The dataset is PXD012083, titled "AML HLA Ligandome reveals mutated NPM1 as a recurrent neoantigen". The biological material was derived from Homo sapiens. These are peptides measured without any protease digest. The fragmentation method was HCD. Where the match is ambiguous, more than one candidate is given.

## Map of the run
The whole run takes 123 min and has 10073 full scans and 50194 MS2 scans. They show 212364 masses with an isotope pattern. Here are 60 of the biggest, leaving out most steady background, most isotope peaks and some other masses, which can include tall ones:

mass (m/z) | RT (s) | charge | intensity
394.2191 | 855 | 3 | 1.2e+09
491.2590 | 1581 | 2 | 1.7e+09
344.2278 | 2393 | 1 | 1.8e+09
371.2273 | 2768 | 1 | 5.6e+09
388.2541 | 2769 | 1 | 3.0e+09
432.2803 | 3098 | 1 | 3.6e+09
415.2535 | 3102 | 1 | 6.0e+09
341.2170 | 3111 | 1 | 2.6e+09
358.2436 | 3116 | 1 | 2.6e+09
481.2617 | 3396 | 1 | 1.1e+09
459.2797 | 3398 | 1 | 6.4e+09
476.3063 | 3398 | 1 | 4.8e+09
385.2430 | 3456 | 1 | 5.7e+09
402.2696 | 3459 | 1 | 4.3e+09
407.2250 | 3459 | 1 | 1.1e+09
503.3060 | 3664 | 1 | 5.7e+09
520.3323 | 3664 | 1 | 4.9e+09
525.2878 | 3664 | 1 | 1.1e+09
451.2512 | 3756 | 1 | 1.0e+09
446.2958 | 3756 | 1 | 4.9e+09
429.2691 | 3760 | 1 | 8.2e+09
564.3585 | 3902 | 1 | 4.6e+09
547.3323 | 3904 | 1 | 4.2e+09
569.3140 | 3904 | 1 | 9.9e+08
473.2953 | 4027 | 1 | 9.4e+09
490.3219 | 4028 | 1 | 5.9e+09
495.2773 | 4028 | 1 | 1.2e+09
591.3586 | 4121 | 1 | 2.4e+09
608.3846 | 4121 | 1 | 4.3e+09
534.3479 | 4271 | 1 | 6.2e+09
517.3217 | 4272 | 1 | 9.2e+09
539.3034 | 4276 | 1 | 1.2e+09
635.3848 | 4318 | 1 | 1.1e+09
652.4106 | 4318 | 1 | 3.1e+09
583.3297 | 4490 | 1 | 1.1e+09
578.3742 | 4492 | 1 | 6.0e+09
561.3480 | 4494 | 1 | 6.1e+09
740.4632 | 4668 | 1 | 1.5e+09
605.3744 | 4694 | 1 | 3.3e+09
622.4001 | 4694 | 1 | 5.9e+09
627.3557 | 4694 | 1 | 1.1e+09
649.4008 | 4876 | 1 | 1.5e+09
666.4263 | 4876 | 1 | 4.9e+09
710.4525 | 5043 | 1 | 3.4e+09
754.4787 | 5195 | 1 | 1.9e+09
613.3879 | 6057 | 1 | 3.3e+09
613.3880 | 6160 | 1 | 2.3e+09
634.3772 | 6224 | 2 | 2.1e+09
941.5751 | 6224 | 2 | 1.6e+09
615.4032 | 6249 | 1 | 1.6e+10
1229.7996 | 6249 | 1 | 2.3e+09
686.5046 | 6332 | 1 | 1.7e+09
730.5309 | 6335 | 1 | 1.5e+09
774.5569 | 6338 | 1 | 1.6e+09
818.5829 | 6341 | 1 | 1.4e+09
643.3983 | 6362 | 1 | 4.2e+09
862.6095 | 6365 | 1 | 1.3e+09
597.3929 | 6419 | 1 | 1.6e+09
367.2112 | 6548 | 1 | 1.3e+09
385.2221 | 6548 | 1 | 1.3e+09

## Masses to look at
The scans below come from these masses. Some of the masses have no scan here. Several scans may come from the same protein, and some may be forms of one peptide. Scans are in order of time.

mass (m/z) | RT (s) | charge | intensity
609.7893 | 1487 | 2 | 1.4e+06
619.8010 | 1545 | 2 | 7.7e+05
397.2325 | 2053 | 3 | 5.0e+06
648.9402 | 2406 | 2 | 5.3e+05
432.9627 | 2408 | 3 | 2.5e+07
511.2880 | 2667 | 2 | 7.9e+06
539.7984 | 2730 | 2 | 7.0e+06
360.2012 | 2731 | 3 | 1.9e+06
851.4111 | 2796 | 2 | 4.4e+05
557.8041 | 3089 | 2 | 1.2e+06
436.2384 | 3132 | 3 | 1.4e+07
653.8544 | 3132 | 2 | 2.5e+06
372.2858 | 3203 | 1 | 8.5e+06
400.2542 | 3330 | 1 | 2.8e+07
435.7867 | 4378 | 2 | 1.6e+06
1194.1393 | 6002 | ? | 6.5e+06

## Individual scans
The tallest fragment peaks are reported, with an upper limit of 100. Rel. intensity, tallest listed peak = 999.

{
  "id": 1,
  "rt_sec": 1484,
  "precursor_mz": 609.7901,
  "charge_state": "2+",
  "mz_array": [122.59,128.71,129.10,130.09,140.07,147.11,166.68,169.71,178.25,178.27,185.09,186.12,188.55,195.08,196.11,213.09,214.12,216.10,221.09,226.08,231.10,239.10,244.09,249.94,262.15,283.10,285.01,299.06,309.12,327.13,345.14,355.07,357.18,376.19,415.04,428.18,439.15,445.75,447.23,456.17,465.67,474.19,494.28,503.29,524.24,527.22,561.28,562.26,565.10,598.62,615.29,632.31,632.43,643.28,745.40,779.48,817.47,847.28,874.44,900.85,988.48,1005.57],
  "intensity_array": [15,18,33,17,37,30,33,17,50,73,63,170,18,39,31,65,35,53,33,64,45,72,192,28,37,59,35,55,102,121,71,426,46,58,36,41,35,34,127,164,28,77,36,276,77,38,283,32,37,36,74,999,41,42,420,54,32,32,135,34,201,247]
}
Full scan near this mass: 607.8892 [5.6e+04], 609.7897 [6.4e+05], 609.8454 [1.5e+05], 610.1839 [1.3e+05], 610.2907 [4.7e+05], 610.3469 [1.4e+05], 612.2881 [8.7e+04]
Peptide call: ETNEIANANSR 99%
From: Large ribosomal subunit protein eL19 (RPL19, P84098)
Peak assignments: y6 at 632.31 | y7 at 745.40 | y5 at 561.28 | y9 at 988.48 | int. NE at 244.09 | b4-H2O at 456.17 | y8 at 874.44 | y4 at 447.23 | b3-H2O at 327.13 | b4 at 474.19 | y6-NH3 at 615.29 | b3 at 345.14 | b2-H2O at 213.09 | int. NE-H2O at 226.08 | y3 at 376.19 | int. TN at 216.10 | int. NEI at 357.18 | b2 at 231.10 | y2 at 262.15

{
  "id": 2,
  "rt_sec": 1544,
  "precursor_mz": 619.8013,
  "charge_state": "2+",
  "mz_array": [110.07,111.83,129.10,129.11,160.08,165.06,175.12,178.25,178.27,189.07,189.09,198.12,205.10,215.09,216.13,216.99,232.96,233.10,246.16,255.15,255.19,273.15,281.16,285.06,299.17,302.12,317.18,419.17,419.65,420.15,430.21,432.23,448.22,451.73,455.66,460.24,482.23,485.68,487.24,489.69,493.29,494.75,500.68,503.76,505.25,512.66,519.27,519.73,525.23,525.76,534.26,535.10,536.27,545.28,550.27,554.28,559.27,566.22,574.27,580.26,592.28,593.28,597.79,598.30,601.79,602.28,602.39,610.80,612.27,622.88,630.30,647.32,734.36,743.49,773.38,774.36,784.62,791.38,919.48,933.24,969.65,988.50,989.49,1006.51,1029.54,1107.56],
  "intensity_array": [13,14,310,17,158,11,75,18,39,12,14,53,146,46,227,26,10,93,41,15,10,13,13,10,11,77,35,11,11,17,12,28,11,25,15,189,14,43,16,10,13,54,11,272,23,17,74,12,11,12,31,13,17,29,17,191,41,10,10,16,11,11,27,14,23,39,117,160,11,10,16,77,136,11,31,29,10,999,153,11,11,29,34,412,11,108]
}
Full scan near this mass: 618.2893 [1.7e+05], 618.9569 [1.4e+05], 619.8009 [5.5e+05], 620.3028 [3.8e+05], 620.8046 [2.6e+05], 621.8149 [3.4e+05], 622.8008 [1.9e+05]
Peptide call: TFQASGQALCRG 65% / TFQAGSQALCRG 5% / something else 30%
Two adjacent residues could be the other way round.
From: Pleckstrin homology domain-containing family G member 5 (PLEKHG5, O94827), if the peptide is right
Peak assignments for the leading candidate: b8 at 791.38 | p-H2O^2 at 610.80 | y6 at 647.32 | y5 at 519.27 | y8-H2O at 773.38 | y8-NH3 at 774.36 | imm(R) at 129.11 | y6-NH3 at 630.30 | y10-NH3^2 at 487.24 | b4-H2O at 430.21 | b4 at 448.22 | b6 at 592.28 | b6-H2O at 574.27

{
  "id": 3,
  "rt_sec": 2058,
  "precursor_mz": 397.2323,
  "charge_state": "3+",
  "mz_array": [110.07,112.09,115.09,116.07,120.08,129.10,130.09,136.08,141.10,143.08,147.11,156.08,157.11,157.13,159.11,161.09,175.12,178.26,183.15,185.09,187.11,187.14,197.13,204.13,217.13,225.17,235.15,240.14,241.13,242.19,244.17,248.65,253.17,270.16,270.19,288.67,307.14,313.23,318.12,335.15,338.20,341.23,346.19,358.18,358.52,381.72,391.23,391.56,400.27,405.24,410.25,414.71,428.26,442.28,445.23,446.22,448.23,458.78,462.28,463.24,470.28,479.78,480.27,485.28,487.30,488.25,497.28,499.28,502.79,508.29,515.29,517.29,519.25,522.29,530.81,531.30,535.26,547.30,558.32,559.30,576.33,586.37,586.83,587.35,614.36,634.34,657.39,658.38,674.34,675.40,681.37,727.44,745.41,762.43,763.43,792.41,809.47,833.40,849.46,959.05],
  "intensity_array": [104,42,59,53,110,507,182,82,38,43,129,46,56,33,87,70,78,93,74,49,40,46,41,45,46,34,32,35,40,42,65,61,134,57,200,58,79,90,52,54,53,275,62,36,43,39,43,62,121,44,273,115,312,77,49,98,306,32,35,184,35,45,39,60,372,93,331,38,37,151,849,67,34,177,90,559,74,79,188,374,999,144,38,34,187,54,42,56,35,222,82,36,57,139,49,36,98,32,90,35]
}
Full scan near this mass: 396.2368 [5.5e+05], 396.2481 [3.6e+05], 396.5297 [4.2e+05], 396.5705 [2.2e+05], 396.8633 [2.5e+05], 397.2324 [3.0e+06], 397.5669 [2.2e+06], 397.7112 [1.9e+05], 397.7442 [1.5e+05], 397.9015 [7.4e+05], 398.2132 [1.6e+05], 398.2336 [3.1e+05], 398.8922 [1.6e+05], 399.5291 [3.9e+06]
Peptide call: RLASSVLRCGK 99%
From: Large ribosomal subunit protein eL19 (RPL19, P84098)
Peak assignments: y5 at 576.33 | b5 at 515.29 | y1-H2O at 129.10 | y5-NH3 at 559.30 | a5 at 487.30 | b5-H2O at 497.28 | b4 at 428.26 | b3 at 341.23 | b4-H2O at 410.25 | y6 at 675.40 | b2 at 270.19 | b6 at 614.36 | y4 at 463.24 | y1-NH3 at 130.09 | b10^2 at 522.29 | y10-H2O^2 at 508.29 | a6 at 586.37 | y7 at 762.43 | b2-NH3 at 253.17 | y1 at 147.11 | a4 at 400.27 | y4-NH3 at 446.22 | y8 at 849.46 | a3 at 313.23 | y3 at 307.14 | b8^2 at 442.28 | y10^2 at 517.29 | p-NH3^3 at 391.56 | y5^2 at 288.67 | y7-NH3 at 745.41 | y6-NH3 at 658.38 | y6^2 at 338.20 | y4-H2O at 445.23 | y2 at 204.13 | p-H2O^3 at 391.23 | imm(R-NH3) at 112.09 | a2 at 242.19 | y2-NH3 at 187.11 | y7^2 at 381.72 | b7 at 727.44

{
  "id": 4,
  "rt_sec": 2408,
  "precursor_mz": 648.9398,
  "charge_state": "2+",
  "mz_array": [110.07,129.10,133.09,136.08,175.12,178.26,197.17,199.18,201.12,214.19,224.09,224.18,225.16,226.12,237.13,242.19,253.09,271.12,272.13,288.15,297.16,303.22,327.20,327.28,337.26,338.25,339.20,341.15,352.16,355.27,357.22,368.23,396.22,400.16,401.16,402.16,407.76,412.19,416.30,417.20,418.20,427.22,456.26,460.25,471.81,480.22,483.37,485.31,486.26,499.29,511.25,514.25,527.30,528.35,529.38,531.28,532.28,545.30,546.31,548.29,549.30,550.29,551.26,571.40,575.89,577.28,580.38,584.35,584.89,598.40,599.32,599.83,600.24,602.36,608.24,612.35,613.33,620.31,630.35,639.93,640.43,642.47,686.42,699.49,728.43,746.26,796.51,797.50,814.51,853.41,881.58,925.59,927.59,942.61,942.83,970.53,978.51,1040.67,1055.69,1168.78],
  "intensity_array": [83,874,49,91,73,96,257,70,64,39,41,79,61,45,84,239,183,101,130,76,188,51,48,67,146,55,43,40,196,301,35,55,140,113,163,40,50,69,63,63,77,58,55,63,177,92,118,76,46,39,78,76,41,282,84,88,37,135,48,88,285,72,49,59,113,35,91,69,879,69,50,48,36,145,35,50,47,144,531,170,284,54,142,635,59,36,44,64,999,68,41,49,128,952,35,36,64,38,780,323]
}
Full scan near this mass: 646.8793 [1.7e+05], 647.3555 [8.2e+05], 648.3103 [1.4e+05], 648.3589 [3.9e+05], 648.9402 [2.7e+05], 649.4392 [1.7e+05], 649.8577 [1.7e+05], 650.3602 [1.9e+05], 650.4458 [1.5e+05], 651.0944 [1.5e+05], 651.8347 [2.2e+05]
Peptide call: KLIKDGLIIRK 99%
From: Large ribosomal subunit protein eL19 (RPL19, P84098)
Peak assignments: y7 at 814.51 | y8 at 942.61 | y10^2 at 584.89 | y1-H2O at 129.10 | y9 at 1055.69 | y6 at 699.49 | y10 at 1168.78 | b3 at 355.27 | p-NH3^2 at 640.43 | y9^2 at 528.35 | b2 at 242.19 | y8^2 at 471.81 | p-H2O^2 at 639.93 | b3-H2O at 337.26 | b4 at 483.37 | b10^2 at 575.89 | b5-H2O at 580.38 | y4 at 529.38 | b2-H2O at 224.18 | b5 at 598.40 | a3 at 327.28 | y7-NH3 at 797.50 | y3 at 416.30 | b2-NH3 at 225.16 | b3-NH3 at 338.25 | y5 at 642.47 | y2 at 303.22 | y7^2 at 407.76 | y8-NH3 at 925.59 | y7-H2O at 796.51 | b8 at 881.58 | a2 at 214.19 | int. IKD at 357.22

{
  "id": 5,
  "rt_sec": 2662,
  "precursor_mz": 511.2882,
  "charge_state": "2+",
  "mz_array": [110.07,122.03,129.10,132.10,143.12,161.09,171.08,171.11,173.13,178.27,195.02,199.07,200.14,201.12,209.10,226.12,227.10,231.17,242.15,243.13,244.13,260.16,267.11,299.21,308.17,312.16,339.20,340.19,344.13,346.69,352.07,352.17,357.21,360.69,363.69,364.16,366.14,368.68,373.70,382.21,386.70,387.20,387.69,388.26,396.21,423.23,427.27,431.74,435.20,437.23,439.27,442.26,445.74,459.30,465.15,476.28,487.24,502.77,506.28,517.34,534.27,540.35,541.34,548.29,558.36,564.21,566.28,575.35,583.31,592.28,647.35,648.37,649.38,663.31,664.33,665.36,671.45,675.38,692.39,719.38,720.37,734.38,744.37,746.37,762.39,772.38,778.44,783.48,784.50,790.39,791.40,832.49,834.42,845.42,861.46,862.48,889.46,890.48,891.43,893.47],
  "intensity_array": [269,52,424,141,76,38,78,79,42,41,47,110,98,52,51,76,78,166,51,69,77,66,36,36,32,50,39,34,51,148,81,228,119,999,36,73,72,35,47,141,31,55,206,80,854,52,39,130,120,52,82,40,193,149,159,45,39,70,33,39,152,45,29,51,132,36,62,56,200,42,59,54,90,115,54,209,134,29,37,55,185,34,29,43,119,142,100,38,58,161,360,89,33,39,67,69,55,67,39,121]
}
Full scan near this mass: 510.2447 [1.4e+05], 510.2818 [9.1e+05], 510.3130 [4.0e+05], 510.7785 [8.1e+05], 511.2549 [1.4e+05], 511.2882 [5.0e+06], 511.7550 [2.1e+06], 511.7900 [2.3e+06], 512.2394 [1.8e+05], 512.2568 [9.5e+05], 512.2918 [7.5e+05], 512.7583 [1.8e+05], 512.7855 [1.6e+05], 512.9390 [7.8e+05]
Peptide call: KDLPEHAVL 99%
From: Heterogeneous nuclear ribonucleoprotein U (HNRNPU, Q00839)
Peak assignments: b6^2 at 360.69 | b7^2 at 396.21 | b7 at 791.40 | imm(H) at 110.07 | b6-NH3^2 at 352.17 | y6 at 665.36 | b7-NH3^2 at 387.69 | b5 at 583.31 | b8^2 at 445.74 | b6 at 720.37 | y2 at 231.17 | int. PEHAV at 534.27 | y1 at 132.10 | y8 at 893.47 | int. PEHA at 435.20 | b3 at 357.21 | y7 at 778.44 | y4 at 439.27 | int. AV at 171.11 | b2-NH3 at 227.10 | b2 at 244.13 | int. AV-CO at 143.12 | b2-H2O at 226.12 | int. PEH at 364.16 | p-NH3^2 at 502.77 | a8 at 862.48 | b8 at 890.48 | b5-NH3 at 566.28 | y6-H2O at 647.35 | b7-H2O^2 at 387.20 | b8-NH3^2 at 437.23 | int. HA at 209.10 | b3-H2O at 339.20 | int. EH at 267.11 | b3-NH3 at 340.19 | int. HAV at 308.17

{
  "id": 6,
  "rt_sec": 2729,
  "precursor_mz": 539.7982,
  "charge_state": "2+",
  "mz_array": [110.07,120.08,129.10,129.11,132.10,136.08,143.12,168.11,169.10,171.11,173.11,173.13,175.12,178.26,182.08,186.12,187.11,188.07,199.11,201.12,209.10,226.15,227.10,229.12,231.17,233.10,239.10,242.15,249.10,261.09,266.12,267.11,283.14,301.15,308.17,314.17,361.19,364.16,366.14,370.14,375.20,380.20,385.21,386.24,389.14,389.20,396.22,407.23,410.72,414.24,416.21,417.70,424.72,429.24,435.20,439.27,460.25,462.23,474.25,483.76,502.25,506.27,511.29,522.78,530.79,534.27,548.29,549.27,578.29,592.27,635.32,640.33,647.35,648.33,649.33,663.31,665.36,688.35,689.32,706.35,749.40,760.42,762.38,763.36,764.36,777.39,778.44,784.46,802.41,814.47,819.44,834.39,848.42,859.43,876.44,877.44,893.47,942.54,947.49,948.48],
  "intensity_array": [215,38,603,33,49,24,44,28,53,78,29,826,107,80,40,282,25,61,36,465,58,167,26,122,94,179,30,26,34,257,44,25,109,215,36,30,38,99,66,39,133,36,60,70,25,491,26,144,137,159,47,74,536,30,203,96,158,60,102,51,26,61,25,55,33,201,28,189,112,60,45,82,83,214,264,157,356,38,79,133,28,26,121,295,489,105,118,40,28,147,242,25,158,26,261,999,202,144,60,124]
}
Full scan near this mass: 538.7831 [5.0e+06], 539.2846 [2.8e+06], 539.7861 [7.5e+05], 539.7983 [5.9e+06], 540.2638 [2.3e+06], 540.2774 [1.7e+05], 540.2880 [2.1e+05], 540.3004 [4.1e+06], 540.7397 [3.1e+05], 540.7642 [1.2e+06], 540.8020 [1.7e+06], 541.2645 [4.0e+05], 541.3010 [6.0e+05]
Against scan 5, the neutral mass is about 57.02 Da heavier. Recurring here: that scan's y1, y2, y4, y6, y7 and y8. Moved by the same mass, divided by the ion's charge: that scan's b2 to 301.15 (b3 here), b3 to 414.24 (b4 here), b5 to 640.33 (b6 here), b6 to 777.39 (b7 here), b6^2 to 389.20 (b7^2 here).
Peptide call: GKDLPEHAVL 99%
From: Heterogeneous nuclear ribonucleoprotein U (HNRNPU, Q00839)
Peak assignments: b8^2 at 424.72 | b7^2 at 389.20 | y6 at 665.36 | b2 at 186.12 | imm(H) at 110.07 | b3 at 301.15 | int. PEHA at 435.20 | y8 at 893.47 | int. PEHAV at 534.27 | b4 at 414.24 | b8 at 848.42 | y7 at 778.44 | b3-H2O at 283.14 | b7 at 777.39 | b9^2 at 474.25 | int. PEH at 364.16 | y4 at 439.27 | y2 at 231.17 | y6-H2O at 647.35 | b6 at 640.33 | a4 at 386.24 | b9 at 947.49 | b2-NH3 at 169.10 | y1 at 132.10 | b7-H2O^2 at 380.20 | int. HAV at 308.17 | p-H2O^2 at 530.79 | a7 at 749.40 | b2-H2O at 168.11 | b5 at 511.29
Likely also present: TVIDVSTADR, 2+, precursor 538.78. Ions: y1 at 175.12 | b2 at 201.12 | y3 at 361.19 | b4 at 429.24 | y4 at 462.23 | y5 at 549.27 | y6 at 648.33 | y7 at 763.36 | y8 at 876.44

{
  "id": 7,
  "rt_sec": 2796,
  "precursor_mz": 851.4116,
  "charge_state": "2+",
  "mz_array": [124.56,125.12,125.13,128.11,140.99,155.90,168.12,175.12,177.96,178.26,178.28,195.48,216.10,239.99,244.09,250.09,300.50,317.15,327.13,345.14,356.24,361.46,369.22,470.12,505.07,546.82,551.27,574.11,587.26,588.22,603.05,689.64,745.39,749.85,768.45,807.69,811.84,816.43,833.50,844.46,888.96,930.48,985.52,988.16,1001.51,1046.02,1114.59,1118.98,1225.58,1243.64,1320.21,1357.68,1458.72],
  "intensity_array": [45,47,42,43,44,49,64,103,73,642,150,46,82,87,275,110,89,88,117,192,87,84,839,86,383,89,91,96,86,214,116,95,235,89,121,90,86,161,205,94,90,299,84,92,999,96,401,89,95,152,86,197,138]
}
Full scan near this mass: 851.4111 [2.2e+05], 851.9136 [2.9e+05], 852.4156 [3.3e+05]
Relative to scan 1, the neutral mass is about 483.24 Da heavier. Moved by the same mass: scan 1's y2 to 745.39 (y6 here), y4 to 930.48 (y8 here), y8 to 1357.68 (y12 here).
Peptide call: NETNEIANANSRQQI 99%
From: Large ribosomal subunit protein eL19 (RPL19, P84098)
Peak assignments: y9 at 1001.51 | y10 at 1114.59 | y8 at 930.48 | b2 at 244.09 | y6 at 745.39 | b5 at 588.22 | y12 at 1357.68 | b3 at 345.14 | y7 at 816.43 | y11 at 1243.64 | y13 at 1458.72 | b3-H2O at 327.13 | a3 at 317.15 | a2 at 216.10

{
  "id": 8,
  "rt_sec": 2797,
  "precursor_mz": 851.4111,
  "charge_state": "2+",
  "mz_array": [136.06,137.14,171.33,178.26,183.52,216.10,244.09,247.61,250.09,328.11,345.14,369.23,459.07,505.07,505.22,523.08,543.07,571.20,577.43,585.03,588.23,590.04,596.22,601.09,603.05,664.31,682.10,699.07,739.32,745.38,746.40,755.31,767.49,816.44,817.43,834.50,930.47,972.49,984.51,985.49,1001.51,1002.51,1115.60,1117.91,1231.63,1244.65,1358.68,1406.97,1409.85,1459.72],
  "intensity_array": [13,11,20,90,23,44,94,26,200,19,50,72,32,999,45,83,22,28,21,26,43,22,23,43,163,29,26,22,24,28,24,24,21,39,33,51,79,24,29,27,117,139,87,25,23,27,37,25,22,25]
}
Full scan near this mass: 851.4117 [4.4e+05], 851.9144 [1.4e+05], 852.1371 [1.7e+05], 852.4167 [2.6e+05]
Same precursor as scan 7 and at about the same time. Shared peaks include that scan's b2, b3, b5, y6, y7, y8 and y9.
Peptide call: NETNEIANANSRQQI 99%
From: Large ribosomal subunit protein eL19 (RPL19, P84098)
Peak assignments: y9 13C at 1002.51 | y9 at 1001.51 | b2 at 244.09 | y8 at 930.47 | b3 at 345.14 | a2 at 216.10 | b5 at 588.23 | y7 at 816.44 | b5-NH3 at 571.20 | y6 at 745.38 | b3-NH3 at 328.11

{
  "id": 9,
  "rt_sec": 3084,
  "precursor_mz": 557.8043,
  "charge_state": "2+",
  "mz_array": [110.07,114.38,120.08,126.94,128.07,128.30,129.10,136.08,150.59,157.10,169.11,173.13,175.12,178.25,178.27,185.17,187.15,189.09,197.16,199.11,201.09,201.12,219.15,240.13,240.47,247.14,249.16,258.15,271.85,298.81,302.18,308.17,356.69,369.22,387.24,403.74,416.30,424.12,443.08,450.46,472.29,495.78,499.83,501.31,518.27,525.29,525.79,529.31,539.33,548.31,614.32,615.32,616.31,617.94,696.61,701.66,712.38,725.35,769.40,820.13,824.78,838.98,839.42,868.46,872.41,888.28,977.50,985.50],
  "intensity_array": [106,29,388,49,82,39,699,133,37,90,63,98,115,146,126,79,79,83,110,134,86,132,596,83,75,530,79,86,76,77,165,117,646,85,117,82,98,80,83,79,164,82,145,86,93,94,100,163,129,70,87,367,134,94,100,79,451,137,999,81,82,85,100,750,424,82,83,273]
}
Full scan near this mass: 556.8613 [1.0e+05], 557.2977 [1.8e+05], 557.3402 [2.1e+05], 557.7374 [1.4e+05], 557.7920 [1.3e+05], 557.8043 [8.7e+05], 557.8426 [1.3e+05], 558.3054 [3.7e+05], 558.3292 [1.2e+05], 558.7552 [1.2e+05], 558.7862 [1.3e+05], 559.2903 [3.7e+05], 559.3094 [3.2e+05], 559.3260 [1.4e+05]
Peptide call: FVVGPPGGTQR 99%
From: BTB/POZ domain-containing protein 3 (BTBD3, Q9Y2F9)
Peak assignments: y8 at 769.40 | y9 at 868.46 | int. VG-CO at 129.10 | y7^2 at 356.69 | a2 at 219.15 | b2 at 247.14 | y7 at 712.38 | imm(F) at 120.08 | y6 at 615.32 | y6^2 at 308.17 | y1 at 175.12 | y5 at 518.27 | int. VG at 157.10

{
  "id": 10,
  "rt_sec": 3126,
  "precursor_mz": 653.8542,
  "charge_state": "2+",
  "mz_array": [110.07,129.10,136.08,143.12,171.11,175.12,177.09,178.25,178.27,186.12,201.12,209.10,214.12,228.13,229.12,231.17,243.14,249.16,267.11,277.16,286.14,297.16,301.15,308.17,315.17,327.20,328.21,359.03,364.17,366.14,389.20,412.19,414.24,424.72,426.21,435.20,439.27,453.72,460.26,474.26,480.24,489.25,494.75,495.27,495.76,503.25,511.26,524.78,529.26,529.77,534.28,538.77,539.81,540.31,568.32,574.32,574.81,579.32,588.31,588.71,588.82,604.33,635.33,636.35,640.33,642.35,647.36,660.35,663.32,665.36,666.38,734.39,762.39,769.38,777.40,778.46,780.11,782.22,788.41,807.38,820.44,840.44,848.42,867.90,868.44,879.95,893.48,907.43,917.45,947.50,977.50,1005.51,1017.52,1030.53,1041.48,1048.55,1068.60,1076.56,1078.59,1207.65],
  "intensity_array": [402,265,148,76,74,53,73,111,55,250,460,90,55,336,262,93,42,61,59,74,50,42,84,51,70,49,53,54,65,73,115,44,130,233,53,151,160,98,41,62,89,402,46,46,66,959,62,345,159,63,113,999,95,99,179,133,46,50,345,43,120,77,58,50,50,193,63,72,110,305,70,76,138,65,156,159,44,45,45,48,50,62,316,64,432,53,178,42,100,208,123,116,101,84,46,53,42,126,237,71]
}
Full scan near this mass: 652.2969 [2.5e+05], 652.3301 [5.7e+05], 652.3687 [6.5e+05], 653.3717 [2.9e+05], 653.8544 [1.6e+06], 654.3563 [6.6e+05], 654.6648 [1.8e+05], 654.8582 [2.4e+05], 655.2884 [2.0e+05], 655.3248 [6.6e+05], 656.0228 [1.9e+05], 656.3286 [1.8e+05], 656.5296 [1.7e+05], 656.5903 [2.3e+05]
Against scan 6, this peptide measures about 228.11 Da heavier. Shared peaks include scan 6's y2, y4, y6, y7 and y8. Shifted by that mass: that scan's b2 to 414.24 (b4 here), b3 to 529.26 (b5 here), b4 to 642.35 (b6 here), b6 to 868.44 (b8 here), b7 to 1005.51 (b9 here).
Peptide call: VEGKDLPEHAVL 99%
From: Heterogeneous nuclear ribonucleoprotein U (HNRNPU, Q00839)
Peak assignments: b10^2 at 538.77 | b9^2 at 503.25 | a2 at 201.12 | b8 at 868.44 | imm(H) at 110.07 | b11^2 at 588.31 | y6 at 665.36 | b2 at 229.12 | int. GK at 186.12 | y10 at 1078.59 | b6 at 642.35 | y5 at 568.32 | y8 at 893.48 | y4 at 439.27 | y7 at 778.46 | b5 at 529.26 | int. PEHA at 435.20 | b4 at 414.24 | b10 at 1076.56 | b9 at 1005.51 | int. PEHAV at 534.28 | y10^2 13C at 540.31 | y10^2 at 539.81 | y2 at 231.17 | int. HA at 209.10 | int. GKD at 301.15 | y11^2 at 604.33 | int. AV-CO at 143.12 | int. AV at 171.11 | y11 at 1207.65 | int. EGK at 315.17 | int. PEH at 364.17 | y6-H2O at 647.36 | b10-H2O^2 at 529.77 | b5-H2O at 511.26 | int. EH at 267.11 | b8-NH3^2 at 426.21 | a10 at 1048.55 | int. HAV at 308.17 | b3 at 286.14 | b11-H2O^2 at 579.32 | b9-NH3^2 at 494.75 | int. EGK-H2O at 297.16

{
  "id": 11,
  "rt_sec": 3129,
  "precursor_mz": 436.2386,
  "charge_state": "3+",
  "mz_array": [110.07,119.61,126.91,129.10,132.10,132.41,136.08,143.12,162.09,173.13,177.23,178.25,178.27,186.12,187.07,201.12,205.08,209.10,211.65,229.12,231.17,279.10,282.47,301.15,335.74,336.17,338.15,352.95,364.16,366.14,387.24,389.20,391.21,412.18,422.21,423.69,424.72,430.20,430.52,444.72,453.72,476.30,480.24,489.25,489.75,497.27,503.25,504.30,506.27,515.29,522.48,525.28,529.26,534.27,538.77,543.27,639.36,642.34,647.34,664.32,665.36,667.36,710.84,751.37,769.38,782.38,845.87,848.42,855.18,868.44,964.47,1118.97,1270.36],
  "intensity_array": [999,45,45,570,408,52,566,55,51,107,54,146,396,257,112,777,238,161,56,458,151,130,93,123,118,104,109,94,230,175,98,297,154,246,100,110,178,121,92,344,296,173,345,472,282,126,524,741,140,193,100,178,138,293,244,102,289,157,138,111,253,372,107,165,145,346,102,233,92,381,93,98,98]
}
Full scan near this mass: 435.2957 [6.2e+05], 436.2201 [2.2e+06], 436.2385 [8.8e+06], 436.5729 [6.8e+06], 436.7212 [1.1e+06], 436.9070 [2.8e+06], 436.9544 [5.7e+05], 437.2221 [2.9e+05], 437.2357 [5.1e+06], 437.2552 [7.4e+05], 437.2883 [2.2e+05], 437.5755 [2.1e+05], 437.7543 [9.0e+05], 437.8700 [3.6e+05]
Same neutral mass as scan 10, at another charge and at about the same time. Recurring here: that scan's b2, b5, b6, b8, b9^2, b10^2, y2 and y6.
Peptide call: VEGKDLPEHAVL 99%
From: Heterogeneous nuclear ribonucleoprotein U (HNRNPU, Q00839)
Peak assignments: imm(H) at 110.07 | a2 at 201.12 | b9^2 at 503.25 | b2 at 229.12 | y1 at 132.10 | b8 at 868.44 | int. PEHAV at 534.27 | y6 at 665.36 | b10^2 at 538.77 | int. PEH at 364.16 | b6 at 642.34 | y2 at 231.17 | y6-H2O at 647.34 | b5 at 529.26 | int. GKD at 301.15

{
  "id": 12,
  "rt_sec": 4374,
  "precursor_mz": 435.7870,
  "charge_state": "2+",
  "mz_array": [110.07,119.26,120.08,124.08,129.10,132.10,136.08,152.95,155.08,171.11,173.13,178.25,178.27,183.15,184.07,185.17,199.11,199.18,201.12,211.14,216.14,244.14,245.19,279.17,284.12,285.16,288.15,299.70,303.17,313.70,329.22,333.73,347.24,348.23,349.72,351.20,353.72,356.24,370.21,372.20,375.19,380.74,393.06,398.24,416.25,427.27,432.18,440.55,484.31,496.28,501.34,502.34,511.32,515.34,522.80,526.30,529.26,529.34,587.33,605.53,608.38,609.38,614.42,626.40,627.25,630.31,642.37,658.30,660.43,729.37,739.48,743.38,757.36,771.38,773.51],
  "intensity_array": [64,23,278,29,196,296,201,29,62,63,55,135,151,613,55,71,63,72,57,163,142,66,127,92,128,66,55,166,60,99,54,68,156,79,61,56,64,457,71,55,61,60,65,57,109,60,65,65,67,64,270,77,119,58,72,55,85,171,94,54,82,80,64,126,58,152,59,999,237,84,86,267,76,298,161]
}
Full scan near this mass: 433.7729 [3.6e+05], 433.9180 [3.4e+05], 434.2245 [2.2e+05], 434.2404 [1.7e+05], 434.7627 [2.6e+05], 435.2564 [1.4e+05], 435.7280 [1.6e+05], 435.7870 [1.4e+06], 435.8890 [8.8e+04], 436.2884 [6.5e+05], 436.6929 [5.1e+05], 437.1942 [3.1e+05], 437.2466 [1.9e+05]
Peptide call: KSLSLPIL 99%
From: Pleckstrin homology domain-containing family G member 5 (PLEKHG5, O94827)
Peak assignments: y1 at 132.10 | a5 at 501.34 | b5 at 529.34 | b2 at 216.14 | y2 at 245.19 | b6 at 626.40 | b5-H2O at 511.32 | b4 at 416.25 | b6^2 at 313.70 | b7 at 739.48 | b6-H2O at 608.38 | b2-NH3 at 199.11 | p-NH3^2 at 427.27 | b4-H2O at 398.24 | b3 at 329.22

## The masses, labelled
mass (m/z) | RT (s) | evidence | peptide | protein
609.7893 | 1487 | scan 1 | ETNEIANANSR | RPL19
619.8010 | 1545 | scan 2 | TFQASGQALCRG (uncertain) | PLEKHG5, if the peptide is right
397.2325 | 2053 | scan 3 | RLASSVLRCGK | RPL19
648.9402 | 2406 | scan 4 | KLIKDGLIIRK | RPL19
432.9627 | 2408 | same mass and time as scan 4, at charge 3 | KLIKDGLIIRK | RPL19
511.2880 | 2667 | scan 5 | KDLPEHAVL | HNRNPU
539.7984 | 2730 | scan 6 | GKDLPEHAVL | HNRNPU
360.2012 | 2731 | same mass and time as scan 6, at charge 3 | GKDLPEHAVL | HNRNPU
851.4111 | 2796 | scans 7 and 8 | NETNEIANANSRQQI | RPL19
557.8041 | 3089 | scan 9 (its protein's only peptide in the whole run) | FVVGPPGGTQR | BTBD3 (rests on one peptide)
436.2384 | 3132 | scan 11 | VEGKDLPEHAVL | HNRNPU
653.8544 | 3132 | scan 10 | VEGKDLPEHAVL | HNRNPU
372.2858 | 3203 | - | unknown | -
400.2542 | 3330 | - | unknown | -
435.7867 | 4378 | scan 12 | KSLSLPIL | PLEKHG5
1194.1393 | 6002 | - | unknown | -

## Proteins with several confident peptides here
- Scans 1, 3, 4, 7 and 8: 4 peptides of Large ribosomal subunit protein eL19 (RPL19, P84098). These scans cover residues 9-19, 27-41 and 43-53 of its 196 residues.
- Scans 5, 6, 10 and 11: 3 peptides of Heterogeneous nuclear ribonucleoprotein U (HNRNPU, Q00839). These scans cover residues 623-634 of its 825 residues.